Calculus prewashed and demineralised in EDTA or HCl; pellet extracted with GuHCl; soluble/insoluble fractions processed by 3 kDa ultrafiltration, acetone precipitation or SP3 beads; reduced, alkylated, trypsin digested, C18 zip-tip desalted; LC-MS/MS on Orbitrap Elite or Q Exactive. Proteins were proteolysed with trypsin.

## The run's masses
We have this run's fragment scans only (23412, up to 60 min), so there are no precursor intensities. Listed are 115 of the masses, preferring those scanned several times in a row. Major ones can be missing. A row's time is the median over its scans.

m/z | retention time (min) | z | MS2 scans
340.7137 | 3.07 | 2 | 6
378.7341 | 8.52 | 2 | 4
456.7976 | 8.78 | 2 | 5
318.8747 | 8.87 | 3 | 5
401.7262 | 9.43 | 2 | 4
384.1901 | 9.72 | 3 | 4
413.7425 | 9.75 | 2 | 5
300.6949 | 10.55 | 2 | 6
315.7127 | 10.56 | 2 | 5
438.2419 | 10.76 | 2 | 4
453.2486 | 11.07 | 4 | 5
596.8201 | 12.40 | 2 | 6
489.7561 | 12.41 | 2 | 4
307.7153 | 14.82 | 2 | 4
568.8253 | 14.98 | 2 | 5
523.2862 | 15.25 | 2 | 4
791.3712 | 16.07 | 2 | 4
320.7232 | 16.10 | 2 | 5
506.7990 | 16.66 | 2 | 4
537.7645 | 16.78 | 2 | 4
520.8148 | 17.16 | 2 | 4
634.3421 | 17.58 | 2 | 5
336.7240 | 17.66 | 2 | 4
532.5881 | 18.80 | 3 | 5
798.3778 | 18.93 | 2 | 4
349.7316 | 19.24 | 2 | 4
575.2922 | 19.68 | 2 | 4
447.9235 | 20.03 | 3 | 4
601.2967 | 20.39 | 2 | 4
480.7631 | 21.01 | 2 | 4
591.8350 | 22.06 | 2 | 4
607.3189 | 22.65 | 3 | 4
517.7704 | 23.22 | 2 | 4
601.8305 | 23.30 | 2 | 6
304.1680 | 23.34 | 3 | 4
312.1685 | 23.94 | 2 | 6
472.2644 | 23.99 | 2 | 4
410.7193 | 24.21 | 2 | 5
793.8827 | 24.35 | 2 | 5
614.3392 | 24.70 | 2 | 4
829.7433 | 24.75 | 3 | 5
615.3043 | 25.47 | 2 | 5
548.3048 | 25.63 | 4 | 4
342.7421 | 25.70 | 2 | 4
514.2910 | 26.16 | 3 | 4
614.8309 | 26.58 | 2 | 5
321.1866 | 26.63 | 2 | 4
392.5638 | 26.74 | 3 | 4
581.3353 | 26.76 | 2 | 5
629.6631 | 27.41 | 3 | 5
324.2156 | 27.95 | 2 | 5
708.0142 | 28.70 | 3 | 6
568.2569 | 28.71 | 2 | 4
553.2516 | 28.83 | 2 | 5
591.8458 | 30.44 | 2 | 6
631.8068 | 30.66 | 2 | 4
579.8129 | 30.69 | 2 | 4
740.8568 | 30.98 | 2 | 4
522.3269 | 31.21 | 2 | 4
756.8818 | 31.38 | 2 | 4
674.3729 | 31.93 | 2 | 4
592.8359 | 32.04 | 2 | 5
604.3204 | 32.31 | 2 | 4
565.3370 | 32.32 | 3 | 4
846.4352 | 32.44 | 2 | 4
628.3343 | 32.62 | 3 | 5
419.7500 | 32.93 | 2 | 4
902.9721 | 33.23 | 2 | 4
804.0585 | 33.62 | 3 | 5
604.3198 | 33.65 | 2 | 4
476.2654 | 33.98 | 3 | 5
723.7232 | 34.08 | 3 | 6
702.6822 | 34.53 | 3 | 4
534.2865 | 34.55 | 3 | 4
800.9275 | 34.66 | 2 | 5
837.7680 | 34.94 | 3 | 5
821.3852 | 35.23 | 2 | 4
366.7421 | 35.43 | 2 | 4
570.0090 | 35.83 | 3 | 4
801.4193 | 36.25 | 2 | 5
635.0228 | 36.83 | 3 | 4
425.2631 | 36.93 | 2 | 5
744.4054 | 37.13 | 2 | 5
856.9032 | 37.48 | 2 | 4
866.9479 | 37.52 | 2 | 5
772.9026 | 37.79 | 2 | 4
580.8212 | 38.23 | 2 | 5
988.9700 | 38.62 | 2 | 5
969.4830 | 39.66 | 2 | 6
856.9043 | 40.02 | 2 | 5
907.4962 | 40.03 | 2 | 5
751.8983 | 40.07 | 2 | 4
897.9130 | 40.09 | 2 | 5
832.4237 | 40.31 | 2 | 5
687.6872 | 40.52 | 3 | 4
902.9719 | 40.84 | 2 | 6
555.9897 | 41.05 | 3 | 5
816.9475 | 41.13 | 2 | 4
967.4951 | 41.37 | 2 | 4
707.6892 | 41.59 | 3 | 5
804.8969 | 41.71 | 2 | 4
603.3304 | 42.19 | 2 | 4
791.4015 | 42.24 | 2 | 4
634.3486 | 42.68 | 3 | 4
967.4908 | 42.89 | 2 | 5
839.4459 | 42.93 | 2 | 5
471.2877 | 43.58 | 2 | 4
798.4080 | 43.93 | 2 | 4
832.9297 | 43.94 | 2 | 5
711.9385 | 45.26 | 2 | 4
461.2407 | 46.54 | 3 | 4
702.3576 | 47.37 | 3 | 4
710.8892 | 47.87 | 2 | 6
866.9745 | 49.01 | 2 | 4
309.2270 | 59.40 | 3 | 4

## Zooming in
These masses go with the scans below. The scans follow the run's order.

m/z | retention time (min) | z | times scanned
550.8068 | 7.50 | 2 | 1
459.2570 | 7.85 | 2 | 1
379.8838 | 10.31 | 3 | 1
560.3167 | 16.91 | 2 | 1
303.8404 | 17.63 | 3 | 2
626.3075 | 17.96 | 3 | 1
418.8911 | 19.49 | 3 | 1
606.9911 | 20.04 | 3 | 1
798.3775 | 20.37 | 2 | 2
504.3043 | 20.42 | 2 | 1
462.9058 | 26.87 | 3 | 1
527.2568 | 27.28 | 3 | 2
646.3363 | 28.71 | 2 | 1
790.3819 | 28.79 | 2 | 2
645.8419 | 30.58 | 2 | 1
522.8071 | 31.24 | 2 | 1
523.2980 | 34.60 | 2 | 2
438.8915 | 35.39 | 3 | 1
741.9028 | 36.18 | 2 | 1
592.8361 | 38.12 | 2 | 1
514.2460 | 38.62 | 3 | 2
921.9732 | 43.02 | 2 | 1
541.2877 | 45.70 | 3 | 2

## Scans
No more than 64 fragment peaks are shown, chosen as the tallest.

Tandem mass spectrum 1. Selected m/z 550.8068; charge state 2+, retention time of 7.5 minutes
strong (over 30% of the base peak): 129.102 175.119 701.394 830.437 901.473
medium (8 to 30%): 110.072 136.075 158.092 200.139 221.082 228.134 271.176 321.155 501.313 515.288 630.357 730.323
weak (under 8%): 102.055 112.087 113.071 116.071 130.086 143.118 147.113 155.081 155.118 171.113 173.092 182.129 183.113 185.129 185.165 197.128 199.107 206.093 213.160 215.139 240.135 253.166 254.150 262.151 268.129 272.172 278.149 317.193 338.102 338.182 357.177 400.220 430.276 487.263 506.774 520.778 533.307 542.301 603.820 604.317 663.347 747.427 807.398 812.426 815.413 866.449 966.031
Potential peptides:
1) AKAEAEAIAAR	99%
Peak labels: imm E (102.055), imm R-NH3 (112.087), y1-NH3 (158.092), y1 (175.119), b2-H2O (182.129), b2-NH3 (183.113), internal AI (185.129), b2 (200.139), b3-H2O (253.166), b3-NH3 (254.150), b3 (271.176), y3 (317.193), b4 (400.220), y4 (430.276), y5 (501.313), y10-NH3(2+) (506.774), y10(2+) (515.288), y6 (630.357), y7 (701.394), y8-H2O (812.426), y8 (830.437), y9 (901.473)

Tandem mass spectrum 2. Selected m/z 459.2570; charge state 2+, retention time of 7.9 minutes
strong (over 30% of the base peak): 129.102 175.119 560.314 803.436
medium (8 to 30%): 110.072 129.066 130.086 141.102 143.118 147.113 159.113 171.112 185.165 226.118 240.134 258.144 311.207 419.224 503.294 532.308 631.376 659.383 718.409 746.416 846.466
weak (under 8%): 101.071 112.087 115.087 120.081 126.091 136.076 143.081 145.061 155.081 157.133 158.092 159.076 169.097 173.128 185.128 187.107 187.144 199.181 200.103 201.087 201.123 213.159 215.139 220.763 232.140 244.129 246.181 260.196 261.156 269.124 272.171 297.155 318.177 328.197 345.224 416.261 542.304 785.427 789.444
Potential peptides:
1) AGASVITGNK	99%
Peak labels: a2 (101.071), b2 (129.066), y1-H2O (129.102), y1-NH3 (130.086), y1 (147.113), b3 (200.103), y2-NH3 (244.129), y5-NH3(2+) (258.144), y2 (261.156), b4-H2O (269.124), y3 (318.177), y4 (419.224), y5 (532.308), y6 (631.376), y7 (718.409), y8 (789.444), y9 (846.466)

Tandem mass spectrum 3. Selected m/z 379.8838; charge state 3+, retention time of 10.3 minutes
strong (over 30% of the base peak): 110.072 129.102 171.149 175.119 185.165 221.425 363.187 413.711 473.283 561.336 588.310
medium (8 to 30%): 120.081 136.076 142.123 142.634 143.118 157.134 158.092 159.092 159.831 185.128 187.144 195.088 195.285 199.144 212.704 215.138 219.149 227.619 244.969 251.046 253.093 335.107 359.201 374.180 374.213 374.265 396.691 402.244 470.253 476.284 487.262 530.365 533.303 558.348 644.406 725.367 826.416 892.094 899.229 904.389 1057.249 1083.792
Potential peptides:
1) VVLTHDVAQR	99%
Peak labels: imm H (110.072), y1-NH3 (158.092), a2 (171.149), y1 (175.119), internal LT-CO (187.144), b2 (199.144), internal LT (215.138), internal HD (253.093), y6(2+) (363.187), y3 (374.213), y7(2+) (413.711), y8(2+) (470.253), y4 (473.283), y5 (588.310), y6 (725.367), y7 (826.416)

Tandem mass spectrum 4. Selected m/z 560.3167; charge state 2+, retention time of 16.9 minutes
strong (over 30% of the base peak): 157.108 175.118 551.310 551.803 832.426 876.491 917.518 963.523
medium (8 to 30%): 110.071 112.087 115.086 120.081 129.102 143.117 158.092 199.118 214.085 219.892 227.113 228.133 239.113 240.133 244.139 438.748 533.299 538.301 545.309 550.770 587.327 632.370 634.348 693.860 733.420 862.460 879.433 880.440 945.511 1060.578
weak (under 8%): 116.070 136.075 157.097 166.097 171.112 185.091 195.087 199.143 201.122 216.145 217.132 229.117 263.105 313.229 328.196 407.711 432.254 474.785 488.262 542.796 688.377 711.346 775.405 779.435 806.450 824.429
Potential peptides:
1) RSPFVTSGIR	99%
Peak labels: imm R-NH3 (112.087), imm F (120.081), internal GI-CO (143.117), internal SP-CO (157.097), y1-H2O (157.108), y1-NH3 (158.092), internal GI (171.112), y1 (175.118), internal SP (185.091), internal VT (201.122), a2 (216.145), b2-NH3 (227.113), b2 (244.139), y3-NH3 (328.196), b8-H2O(2+) (407.711), y4 (432.254), y8(2+) (438.748), b4 (488.262), y5 (533.299), parent-H2O(2+) (551.310), parent-NH3(2+) (551.803), b5 (587.327), y6 (632.370), b6 (688.377), b7 (775.405), y7 (779.435), b8 (832.426), y8 (876.491), a9 (917.518), b9 (945.511), y9 (963.523)

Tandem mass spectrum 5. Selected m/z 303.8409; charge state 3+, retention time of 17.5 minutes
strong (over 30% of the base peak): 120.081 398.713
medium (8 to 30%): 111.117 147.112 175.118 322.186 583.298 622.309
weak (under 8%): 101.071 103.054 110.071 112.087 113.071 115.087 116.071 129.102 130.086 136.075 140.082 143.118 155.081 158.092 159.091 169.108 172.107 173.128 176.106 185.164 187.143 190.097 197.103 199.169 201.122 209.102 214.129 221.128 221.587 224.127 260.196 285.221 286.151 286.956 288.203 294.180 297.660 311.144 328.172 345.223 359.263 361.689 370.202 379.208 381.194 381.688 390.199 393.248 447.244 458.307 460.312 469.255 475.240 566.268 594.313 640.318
Potential peptides:
1) IGRNFFR	99%
Peak labels: imm R-NH3 (112.087), imm F (120.081), a2 (143.118), y1-NH3 (158.092), y1 (175.118), internal GR (214.129), b5-NH3(2+) (286.151), y2 (322.186), internal GRN (328.172), y5-NH3(2+) (361.689), y5(2+) (370.202), y6-NH3(2+) (390.199), y6(2+) (398.713), y3 (469.255), internal GRNF (475.240), y4-NH3 (566.268), y4 (583.298)

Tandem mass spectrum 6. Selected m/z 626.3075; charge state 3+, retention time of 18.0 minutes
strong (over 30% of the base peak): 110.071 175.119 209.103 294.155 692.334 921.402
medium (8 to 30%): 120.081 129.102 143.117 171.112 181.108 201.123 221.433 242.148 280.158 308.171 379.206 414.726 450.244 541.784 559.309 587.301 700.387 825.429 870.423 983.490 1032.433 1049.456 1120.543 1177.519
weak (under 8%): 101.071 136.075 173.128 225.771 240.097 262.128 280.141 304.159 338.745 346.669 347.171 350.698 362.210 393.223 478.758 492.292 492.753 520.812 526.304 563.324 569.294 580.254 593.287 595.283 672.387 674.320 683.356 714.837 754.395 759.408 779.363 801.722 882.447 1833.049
Potential peptides:
1) HAAIGHLQQGGDPSAFDR	99%
Peak labels: imm Q (101.071), imm H (110.071), imm F (120.081), internal IG-CO (143.117), internal IG (171.112), y1 (175.119), a2 (181.108), b2 (209.103), internal LQ (242.148), b3-H2O (262.128), b3 (280.141), b6(2+) (294.155), internal IGH (308.171), y6(2+) (346.669), b7(2+) (350.698), internal HLQ (379.206), b4 (393.223), b8(2+) (414.726), b5 (450.244), b9(2+) (478.758), a6 (559.309), b6-H2O (569.294), y11-H2O(2+) (580.254), b6 (587.301), b12(2+) (593.287), y5 (595.283), a7 (672.387), y6-H2O (674.320), y6 (692.334), b7 (700.387), y17(2+) (870.423), y9 (921.402), y10-NH3 (1032.433), y10 (1049.456), y11 (1177.519)

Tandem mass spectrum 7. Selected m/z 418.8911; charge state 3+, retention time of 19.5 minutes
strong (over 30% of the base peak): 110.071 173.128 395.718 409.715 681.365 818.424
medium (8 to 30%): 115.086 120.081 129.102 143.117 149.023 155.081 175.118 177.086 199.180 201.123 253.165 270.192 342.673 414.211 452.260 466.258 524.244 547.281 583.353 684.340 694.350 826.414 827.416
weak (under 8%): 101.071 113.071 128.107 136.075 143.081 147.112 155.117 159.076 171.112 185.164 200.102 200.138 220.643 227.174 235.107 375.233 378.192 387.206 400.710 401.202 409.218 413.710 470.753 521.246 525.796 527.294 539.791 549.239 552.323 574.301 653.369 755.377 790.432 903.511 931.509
Potential peptides:
1) IRPGQEHIFSA	99%
Peak labels: imm Q (101.071), imm H (110.071), imm F (120.081), internal PG (155.081), y2-H2O (159.076), b3-H2O(2+) (175.118), y2 (177.086), internal FS (235.107), b2-NH3 (253.165), b2 (270.192), b7-H2O(2+) (400.710), b7-NH3(2+) (401.202), b7(2+) (409.715), b8(2+) (466.258), b9(2+) (539.791), internal PGQEH (549.239), b5 (552.323), y5 (574.301), a6 (653.369), b6 (681.365), a7 (790.432), b7 (818.424), a8 (903.511), b8 (931.509)

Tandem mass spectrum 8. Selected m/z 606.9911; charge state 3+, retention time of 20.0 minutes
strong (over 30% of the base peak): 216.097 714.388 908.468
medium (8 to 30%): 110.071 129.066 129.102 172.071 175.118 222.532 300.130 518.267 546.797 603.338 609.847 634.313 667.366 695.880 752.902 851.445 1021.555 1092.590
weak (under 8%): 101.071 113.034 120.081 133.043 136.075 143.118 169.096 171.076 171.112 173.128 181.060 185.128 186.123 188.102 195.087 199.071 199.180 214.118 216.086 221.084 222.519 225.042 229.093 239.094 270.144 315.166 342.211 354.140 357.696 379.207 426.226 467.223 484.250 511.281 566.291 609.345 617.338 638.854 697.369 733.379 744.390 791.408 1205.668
Potential peptides:
1) SINRDKHLAVAYFQ[+0.9840]R	35%
2) something unlisted	65%
Peak labels: imm H (110.071), imm F (120.081), imm Y (136.075), a2 (173.128), y1 (175.118), b3 (315.166), b6(2+) (357.696), b7(2+) (426.226), b11(2+) (603.338), y10(2+) (617.338), b6 (714.388), y12-NH3(2+) (744.390), y12(2+) (752.902), b7 (851.445), b11 (1205.668)

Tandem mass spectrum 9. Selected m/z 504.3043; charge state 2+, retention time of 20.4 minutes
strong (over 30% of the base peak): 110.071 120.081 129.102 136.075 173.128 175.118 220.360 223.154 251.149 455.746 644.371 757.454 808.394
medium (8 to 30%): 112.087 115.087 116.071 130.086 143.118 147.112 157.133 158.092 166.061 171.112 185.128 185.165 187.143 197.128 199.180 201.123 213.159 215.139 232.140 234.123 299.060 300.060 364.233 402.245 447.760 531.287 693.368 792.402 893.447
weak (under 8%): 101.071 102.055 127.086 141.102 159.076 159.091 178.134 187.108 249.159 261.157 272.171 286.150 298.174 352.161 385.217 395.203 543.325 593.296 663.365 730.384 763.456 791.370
Potential peptides:
1) LHILEVQR	95%
Peak labels: imm Q (101.071), imm E (102.055), imm H (110.071), imm R-NH3 (112.087), y1-NH3 (158.092), y1 (175.118), a2 (223.154), b2 (251.149), y2-NH3 (286.150), b3 (364.233), y3-NH3 (385.217), y3 (402.245), y7(2+) (447.760), y4 (531.287), y5 (644.371), y6 (757.454)

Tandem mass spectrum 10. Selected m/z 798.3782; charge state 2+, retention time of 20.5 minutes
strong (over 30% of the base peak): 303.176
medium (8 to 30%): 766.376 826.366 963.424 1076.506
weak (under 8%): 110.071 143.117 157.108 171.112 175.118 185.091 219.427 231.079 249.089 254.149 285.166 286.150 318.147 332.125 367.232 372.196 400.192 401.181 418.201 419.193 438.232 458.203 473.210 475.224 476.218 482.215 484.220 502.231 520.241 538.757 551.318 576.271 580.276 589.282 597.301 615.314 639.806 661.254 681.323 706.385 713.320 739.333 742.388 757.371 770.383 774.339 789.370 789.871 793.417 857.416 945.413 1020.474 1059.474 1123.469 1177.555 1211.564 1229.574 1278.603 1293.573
Potential peptides:
1) GIM[+15.9949]TTIHSYTGDQR	99%
Peak labels: imm H (110.071), a2 (143.117), y1-H2O (157.108), b2 (171.112), y1 (175.118), internal M[+15.9949]T-H2O (231.079), internal M[+15.9949]T (249.089), b3-CH4SO (254.149), y2-H2O (285.166), y2-NH3 (286.150), y2 (303.176), b3 (318.147), y3-H2O (400.192), b4-H2O (401.181), y3 (418.201), b4 (419.193), y8-H2O(2+) (473.210), y4 (475.224), y8(2+) (482.215), b5-H2O (502.231), b5 (520.241), y9(2+) (538.757), y5 (576.271), y10-H2O(2+) (580.276), y10(2+) (589.282), b6-H2O (615.314), y11(2+) (639.806), y12-CH4SO(2+) (681.323), b7-CH4SO (706.385), y12(2+) (713.320), y6 (739.333), a7 (742.388), parent-CH4SO(2+) (766.376), b7 (770.383), parent-H2O(2+) (789.370), parent-H2O(2+) iso1 (789.871), b8-CH4SO (793.417), y7 (826.366), b8 (857.416), y8-H2O (945.413), y8 (963.424), b9 (1020.474), y9-NH3 (1059.474), y9 (1076.506), y10 (1177.555), b12-CH4SO (1229.574), y11 (1278.603), b12 (1293.573)

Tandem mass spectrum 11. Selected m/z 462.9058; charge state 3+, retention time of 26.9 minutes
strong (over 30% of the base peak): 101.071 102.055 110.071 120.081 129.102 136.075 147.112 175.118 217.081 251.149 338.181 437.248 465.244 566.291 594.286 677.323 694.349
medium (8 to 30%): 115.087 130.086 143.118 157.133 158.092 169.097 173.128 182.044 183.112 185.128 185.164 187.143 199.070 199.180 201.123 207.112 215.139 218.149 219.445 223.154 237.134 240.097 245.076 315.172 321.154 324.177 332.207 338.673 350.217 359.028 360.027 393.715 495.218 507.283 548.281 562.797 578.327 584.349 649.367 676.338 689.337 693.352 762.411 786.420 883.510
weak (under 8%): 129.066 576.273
Potential peptides:
1) HLVDEVQEVYR	99%
Peak labels: imm Q (101.071), imm E (102.055), imm H (110.071), imm Y (136.075), y1-NH3 (158.092), y1 (175.118), internal DE-CO (217.081), a2 (223.154), internal DE (245.076), b2 (251.149), y2-NH3 (321.154), b3-H2O (332.207), y2 (338.181), y5-H2O(2+) (338.673), b3 (350.217), y3 (437.248), b4 (465.244), y4-H2O (548.281), y4 (566.291), b5-H2O (576.273), b5 (594.286), y5-H2O (676.338), y5-NH3 (677.323), b6 (693.352), y5 (694.349)

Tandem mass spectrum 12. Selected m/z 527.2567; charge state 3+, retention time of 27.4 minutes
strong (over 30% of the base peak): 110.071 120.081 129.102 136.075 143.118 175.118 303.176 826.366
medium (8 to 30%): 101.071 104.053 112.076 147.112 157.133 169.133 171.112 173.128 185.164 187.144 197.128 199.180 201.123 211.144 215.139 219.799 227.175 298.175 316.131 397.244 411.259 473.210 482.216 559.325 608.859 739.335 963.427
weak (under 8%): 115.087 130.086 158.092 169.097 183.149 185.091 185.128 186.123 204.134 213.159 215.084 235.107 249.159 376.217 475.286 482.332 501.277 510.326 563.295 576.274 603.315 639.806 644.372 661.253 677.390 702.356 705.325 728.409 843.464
Relative to scan 10, the neutral mass is about 15.99 Da lighter. Recurring here: scan 10's y1, y2, y5, y6, y7, y8, y8(2+) and y11(2+). Shifted by that mass, divided by the ion's charge: scan 10's y12(2+) to 705.325.
Potential peptides:
1) GIMTTIHSYTGDQR	99%
Peak labels: imm Q (101.071), imm M (104.053), imm H (110.071), imm Y (136.075), a2 (143.118), y1-NH3 (158.092), b2 (171.112), y1 (175.118), internal TI-CO (187.144), internal TI-H2O (197.128), internal TI (215.139), y2 (303.176), y8-H2O(2+) (473.210), y8(2+) (482.216), y5 (576.274), y11(2+) (639.806), y12(2+) (705.325), y6 (739.335), y7 (826.366), y8 (963.427)

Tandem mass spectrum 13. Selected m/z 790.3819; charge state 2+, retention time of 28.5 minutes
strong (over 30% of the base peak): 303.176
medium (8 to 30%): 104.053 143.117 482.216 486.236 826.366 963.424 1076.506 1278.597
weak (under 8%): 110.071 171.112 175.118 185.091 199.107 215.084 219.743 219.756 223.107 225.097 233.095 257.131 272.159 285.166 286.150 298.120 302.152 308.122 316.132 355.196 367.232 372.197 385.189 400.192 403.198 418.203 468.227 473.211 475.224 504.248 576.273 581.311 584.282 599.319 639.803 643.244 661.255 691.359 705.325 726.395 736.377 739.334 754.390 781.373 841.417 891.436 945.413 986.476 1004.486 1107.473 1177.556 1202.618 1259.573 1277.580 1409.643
The same neutral mass as scan 12, at another charge. The peaks in common include that scan's y2, y5, y6, y7, y8, y8(2+), y11(2+) and y12(2+).
Potential peptides:
1) GIMTTIHSYTGDQR	99%
Peak labels: imm M (104.053), imm H (110.071), a2 (143.117), b2 (171.112), y1 (175.118), internal MT-H2O (215.084), internal HS (225.097), internal MT (233.095), y2-H2O (285.166), y2-NH3 (286.150), b3 (302.152), y2 (303.176), b4-H2O (385.189), y3-H2O (400.192), b4 (403.198), y3 (418.203), y8-H2O(2+) (473.211), y4 (475.224), y8(2+) (482.216), b5-H2O (486.236), b5 (504.248), y5 (576.273), b6-H2O (599.319), y11(2+) (639.803), y12(2+) (705.325), a7 (726.395), b7-H2O (736.377), y6 (739.334), b7 (754.390), parent-H2O(2+) (781.373), y7 (826.366), b8 (841.417), y8-H2O (945.413), y8 (963.424), b9-H2O (986.476), b9 (1004.486), y9 (1076.506), y10 (1177.556), b12-H2O (1259.573), b12 (1277.580), y11 (1278.597), y12 (1409.643)

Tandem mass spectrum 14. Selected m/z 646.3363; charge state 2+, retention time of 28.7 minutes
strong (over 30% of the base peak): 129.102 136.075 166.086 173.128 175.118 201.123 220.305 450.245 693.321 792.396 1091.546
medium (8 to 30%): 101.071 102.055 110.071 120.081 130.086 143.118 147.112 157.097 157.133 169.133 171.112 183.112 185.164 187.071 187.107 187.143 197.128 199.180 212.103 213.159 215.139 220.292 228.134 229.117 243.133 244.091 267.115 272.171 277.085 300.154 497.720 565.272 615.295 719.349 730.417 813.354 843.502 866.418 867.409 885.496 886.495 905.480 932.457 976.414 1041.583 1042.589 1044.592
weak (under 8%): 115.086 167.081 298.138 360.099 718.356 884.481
Potential peptides:
1) TVGELVQN[+0.9840]QFR	95%
Peak labels: imm Q (101.071), imm E (102.055), imm F (120.081), a2 (173.128), y1 (175.118), b2-H2O (183.112), b2 (201.123), internal GEL (300.154), y3 (450.245), y4 (565.272), y6 (792.396), y7 (905.480), y9 (1091.546)

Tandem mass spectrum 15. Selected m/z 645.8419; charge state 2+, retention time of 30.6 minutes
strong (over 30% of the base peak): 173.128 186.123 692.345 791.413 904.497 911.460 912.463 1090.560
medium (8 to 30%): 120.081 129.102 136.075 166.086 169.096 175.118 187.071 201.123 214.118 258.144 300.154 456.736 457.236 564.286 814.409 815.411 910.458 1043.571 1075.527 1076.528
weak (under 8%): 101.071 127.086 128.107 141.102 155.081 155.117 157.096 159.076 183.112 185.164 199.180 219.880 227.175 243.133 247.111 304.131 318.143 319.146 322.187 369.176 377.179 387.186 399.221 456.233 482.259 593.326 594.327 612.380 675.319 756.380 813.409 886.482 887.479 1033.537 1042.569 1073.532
Relative to scan 14, the neutral mass is about 0.99 Da lighter. Recurring here: scan 14's b2 and y1. Shifted by that mass: that scan's y4 to 564.286, y6 to 791.413, y7 to 904.497, y9 to 1090.560.
Potential peptides:
1) TVGELVQNQFR	99%
Peak labels: imm Q (101.071), imm F (120.081), internal VG-CO (129.102), internal VG (157.096), internal GE-CO (159.076), a2 (173.128), y1 (175.118), b2-H2O (183.112), internal GE (187.071), b2 (201.123), internal EL (243.133), b3 (258.144), internal GEL (300.154), y2 (322.187), b4-H2O (369.176), b4 (387.186), internal VGEL (399.221), b5-H2O (482.259), y4 (564.286), y5-NH3 (675.319), y5 (692.345), y6 (791.413), y7-NH3 (887.479), y7 (904.497), y8 (1033.537), y9-NH3 (1073.532), y9 (1090.560)

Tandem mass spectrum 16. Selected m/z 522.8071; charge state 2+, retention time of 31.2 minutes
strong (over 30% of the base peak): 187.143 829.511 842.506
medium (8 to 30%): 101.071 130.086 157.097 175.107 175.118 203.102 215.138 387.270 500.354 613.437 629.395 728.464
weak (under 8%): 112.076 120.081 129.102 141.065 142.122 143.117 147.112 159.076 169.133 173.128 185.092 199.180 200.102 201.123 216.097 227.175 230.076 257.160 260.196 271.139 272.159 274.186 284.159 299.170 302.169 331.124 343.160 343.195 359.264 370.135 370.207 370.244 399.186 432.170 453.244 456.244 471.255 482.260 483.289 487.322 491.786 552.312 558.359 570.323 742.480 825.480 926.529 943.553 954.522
Potential peptides:
1) TTNDLLLVR	99%
Peak labels: a2 (175.107), y1 (175.118), b2-H2O (185.092), internal LL-CO (199.180), b2 (203.102), internal TN (216.097), internal LL (227.175), internal ND (230.076), y2-NH3 (257.160), y2 (274.186), internal TND (331.124), internal NDL (343.160), y3-NH3 (370.244), y3 (387.270), b4 (432.170), internal NDLL (456.244), y4 (500.354), y5 (613.437), y6 (728.464), y7-NH3 (825.480), y7 (842.506), y8-NH3 (926.529), y8 (943.553)

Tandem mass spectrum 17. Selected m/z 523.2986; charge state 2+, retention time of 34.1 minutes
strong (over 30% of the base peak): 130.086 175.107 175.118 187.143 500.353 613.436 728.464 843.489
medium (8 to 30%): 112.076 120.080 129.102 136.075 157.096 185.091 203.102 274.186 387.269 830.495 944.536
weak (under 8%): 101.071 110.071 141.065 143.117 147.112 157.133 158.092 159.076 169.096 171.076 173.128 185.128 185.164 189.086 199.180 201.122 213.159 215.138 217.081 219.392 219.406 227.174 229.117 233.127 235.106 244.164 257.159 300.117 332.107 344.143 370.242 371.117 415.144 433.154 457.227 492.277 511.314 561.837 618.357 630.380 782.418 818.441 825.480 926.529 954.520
Relative to scan 16, the neutral mass is about 0.98 Da heavier. The peaks in common include scan 16's b2, y1, y2, y3, y4, y5 and y6. Moved by the same mass: scan 16's b4 to 433.154, y7 to 843.489, y8 to 944.536.
Potential peptides:
1) TTN[+0.9840]DLLLVR	99%
Peak labels: y1-NH3 (158.092), a2 (175.107), y1 (175.118), b2-H2O (185.091), internal LV-CO (185.164), internal TN[+0.9840]-CO (189.086), internal LL-CO (199.180), internal DL-CO (201.122), b2 (203.102), internal LV (213.159), internal TN[+0.9840] (217.081), internal LL (227.174), internal DL (229.117), y2-NH3 (257.159), y2 (274.186), b3-H2O (300.117), internal TN[+0.9840]D (332.107), internal N[+0.9840]DL (344.143), y3-NH3 (370.242), y3 (387.269), b4-H2O (415.144), b4 (433.154), internal N[+0.9840]DLL (457.227), y4 (500.353), y5 (613.436), y6 (728.464), y7-H2O (825.480), y7 (843.489), y8-H2O (926.529), y8 (944.536)

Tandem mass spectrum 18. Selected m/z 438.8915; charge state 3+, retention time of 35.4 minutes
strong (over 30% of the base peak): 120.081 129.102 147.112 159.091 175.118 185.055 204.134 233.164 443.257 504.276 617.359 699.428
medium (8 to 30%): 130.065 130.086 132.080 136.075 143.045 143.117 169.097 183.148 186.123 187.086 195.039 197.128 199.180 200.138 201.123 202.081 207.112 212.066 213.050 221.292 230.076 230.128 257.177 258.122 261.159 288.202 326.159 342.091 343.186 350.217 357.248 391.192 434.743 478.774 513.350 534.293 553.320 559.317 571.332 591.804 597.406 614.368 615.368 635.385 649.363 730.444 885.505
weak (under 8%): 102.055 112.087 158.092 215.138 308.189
Potential peptides:
1) DNEAWWRPLK	99%
Peak labels: imm E (102.055), imm R-NH3 (112.087), y1-H2O (129.102), y1-NH3 (130.086), y1 (147.112), imm W (159.091), a2 (202.081), b2-H2O (212.066), b2-NH3 (213.050), b2 (230.076), y4(2+) (257.177), b3-NH3 (342.091), y5(2+) (350.217), y3 (357.248), y6-NH3(2+) (434.743), y6(2+) (443.257), y7(2+) (478.774), y4 (513.350), y8-H2O(2+) (534.293), internal WRPL (553.320), y9-NH3(2+) (591.804), y5 (699.428), y6 (885.505)

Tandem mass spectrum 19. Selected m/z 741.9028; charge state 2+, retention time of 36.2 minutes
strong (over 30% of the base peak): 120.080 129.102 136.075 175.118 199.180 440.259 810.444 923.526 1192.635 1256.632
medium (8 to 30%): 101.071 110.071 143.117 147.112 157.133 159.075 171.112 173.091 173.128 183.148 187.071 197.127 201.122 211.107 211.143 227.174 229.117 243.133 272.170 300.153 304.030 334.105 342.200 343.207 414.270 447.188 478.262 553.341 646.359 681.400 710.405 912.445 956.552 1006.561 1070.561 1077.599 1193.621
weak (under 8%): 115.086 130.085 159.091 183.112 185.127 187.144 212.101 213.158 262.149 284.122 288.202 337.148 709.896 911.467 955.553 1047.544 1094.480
Potential peptides:
1) ILDAM[+15.9949]LEQIPAPR	99%
Peak labels: imm Q (101.071), internal DA-CO (159.075), y1 (175.118), internal IP-CO (183.148), internal DA (187.071), a2 (199.180), internal LD-CO (201.122), internal IP (211.143), b2 (227.174), internal LD (229.117), internal LE (243.133), y2 (272.170), internal LDA (300.153), internal DAM[+15.9949] (334.105), b3 (342.200), y3 (343.207), y4 (440.259), internal LDAM[+15.9949] (447.188), y5 (553.341), y6 (681.400), parent-CH4SO(2+) (709.896), y7 (810.444), b8-H2O (912.445), y8 (923.526), y9-CH4SO (1006.561), y9 (1070.561), y10-CH4SO (1077.599), b11-H2O (1193.621), y11 (1256.632)

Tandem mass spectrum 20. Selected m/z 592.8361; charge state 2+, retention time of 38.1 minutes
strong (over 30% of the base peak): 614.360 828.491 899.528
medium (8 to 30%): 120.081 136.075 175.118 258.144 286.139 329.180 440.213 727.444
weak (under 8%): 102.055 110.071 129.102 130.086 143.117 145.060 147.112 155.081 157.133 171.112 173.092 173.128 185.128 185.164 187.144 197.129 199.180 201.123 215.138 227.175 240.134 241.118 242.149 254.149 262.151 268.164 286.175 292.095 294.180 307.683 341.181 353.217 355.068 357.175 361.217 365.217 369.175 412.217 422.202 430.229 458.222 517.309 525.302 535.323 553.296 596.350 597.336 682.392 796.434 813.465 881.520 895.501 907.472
Potential peptides:
1) DGIATLPGVVSR	99%
Peak labels: internal GI-CO (143.117), a2 (145.060), internal PG (155.081), internal IA-CO (157.133), internal GI (171.112), internal AT (173.092), y1 (175.118), internal IA (185.128), internal TL-CO (187.144), internal TL-H2O (197.129), internal TL (215.138), internal GIA (242.149), internal PGV (254.149), a3 (258.144), y2 (262.151), internal LPG (268.164), b3 (286.139), internal IAT (286.175), y6(2+) (307.683), a4 (329.180), internal PGVV (353.217), b4 (357.175), y3 (361.217), a5 (430.229), b5-H2O (440.213), b5 (458.222), y5 (517.309), y11(2+) (535.323), b6-H2O (553.296), y6-H2O (596.350), y6-NH3 (597.336), y6 (614.360), y7 (727.444), y8 (828.491), y9-H2O (881.520), y9 (899.528)

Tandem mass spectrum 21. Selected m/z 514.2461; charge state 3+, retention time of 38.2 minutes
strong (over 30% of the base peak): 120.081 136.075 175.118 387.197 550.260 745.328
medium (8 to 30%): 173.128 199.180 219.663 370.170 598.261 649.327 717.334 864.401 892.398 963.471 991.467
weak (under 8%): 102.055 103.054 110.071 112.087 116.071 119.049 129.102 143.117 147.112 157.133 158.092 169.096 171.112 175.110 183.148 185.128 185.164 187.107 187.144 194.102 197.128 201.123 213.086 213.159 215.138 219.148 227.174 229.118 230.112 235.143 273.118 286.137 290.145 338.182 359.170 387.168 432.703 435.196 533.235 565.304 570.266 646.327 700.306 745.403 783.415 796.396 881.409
Potential peptides:
1) YRDYFFVYPDR	99%
Peak labels: imm R-NH3 (112.087), imm F (120.081), imm Y (136.075), y1-NH3 (158.092), y1 (175.118), y3(2+) (194.102), internal PD (213.086), y2-NH3 (273.118), y2 (290.145), y3-NH3 (370.170), y3 (387.197), b3 (435.196), y4-NH3 (533.235), y4 (550.260), a4 (570.266), b4 (598.261), y5 (649.327), a5 (717.334), b5 (745.328), y6 (796.396), a6 (864.401), b6 (892.398), a7 (963.471), b7 (991.467)

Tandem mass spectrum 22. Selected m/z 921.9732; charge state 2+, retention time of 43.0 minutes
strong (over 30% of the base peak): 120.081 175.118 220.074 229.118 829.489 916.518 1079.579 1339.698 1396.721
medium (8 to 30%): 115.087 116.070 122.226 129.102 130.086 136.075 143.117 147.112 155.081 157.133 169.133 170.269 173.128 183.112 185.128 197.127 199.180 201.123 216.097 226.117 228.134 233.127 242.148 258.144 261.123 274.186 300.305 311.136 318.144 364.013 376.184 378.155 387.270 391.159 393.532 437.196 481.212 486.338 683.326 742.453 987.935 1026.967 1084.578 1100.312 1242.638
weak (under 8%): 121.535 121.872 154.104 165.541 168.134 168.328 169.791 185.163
Potential peptides:
1) IDFAGPYYSSGQAVLVR	99%
Peak labels: imm F (120.081), imm Y (136.075), internal GP (155.081), y1 (175.118), a2 (201.123), internal AGP (226.117), b2 (229.118), internal PY-CO (233.127), internal PY (261.123), y2 (274.186), internal GPY (318.144), b3 (376.184), y3 (387.270), internal DFAG (391.159), y4 (486.338), y7 (742.453), y8 (829.489), y9 (916.518), y10 (1079.579), y11 (1242.638), y12 (1339.698), y13 (1396.721)

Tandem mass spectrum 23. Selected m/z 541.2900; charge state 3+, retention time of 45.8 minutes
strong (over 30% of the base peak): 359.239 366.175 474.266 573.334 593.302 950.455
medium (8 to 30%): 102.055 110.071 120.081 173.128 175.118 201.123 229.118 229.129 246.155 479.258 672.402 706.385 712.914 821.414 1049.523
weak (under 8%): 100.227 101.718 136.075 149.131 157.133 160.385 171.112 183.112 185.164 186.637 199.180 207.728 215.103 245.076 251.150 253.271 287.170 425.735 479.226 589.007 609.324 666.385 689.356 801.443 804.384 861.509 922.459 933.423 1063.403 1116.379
Potential peptides: no reliable match

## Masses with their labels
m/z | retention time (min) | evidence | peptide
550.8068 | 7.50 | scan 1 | AKAEAEAIAAR
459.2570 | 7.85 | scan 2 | AGASVITGNK
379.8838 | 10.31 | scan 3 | VVLTHDVAQR
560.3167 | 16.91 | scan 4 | RSPFVTSGIR
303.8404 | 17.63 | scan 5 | IGRNFFR
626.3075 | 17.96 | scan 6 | HAAIGHLQQGGDPSAFDR
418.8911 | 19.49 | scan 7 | IRPGQEHIFSA
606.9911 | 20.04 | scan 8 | SINRDKHLAVAYFQ[+0.9840]R (only a guess)
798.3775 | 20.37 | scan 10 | GIM[+15.9949]TTIHSYTGDQR
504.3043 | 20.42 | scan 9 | LHILEVQR
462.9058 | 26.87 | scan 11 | HLVDEVQEVYR
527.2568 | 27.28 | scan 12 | GIMTTIHSYTGDQR
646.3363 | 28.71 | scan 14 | TVGELVQN[+0.9840]QFR
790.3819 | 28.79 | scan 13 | GIMTTIHSYTGDQR
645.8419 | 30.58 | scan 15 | TVGELVQNQFR
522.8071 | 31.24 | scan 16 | TTNDLLLVR
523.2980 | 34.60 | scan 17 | TTN[+0.9840]DLLLVR
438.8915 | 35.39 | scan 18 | DNEAWWRPLK
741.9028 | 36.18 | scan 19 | ILDAM[+15.9949]LEQIPAPR
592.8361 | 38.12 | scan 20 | DGIATLPGVVSR
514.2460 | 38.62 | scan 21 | YRDYFFVYPDR
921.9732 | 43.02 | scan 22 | IDFAGPYYSSGQAVLVR
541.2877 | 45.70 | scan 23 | unassigned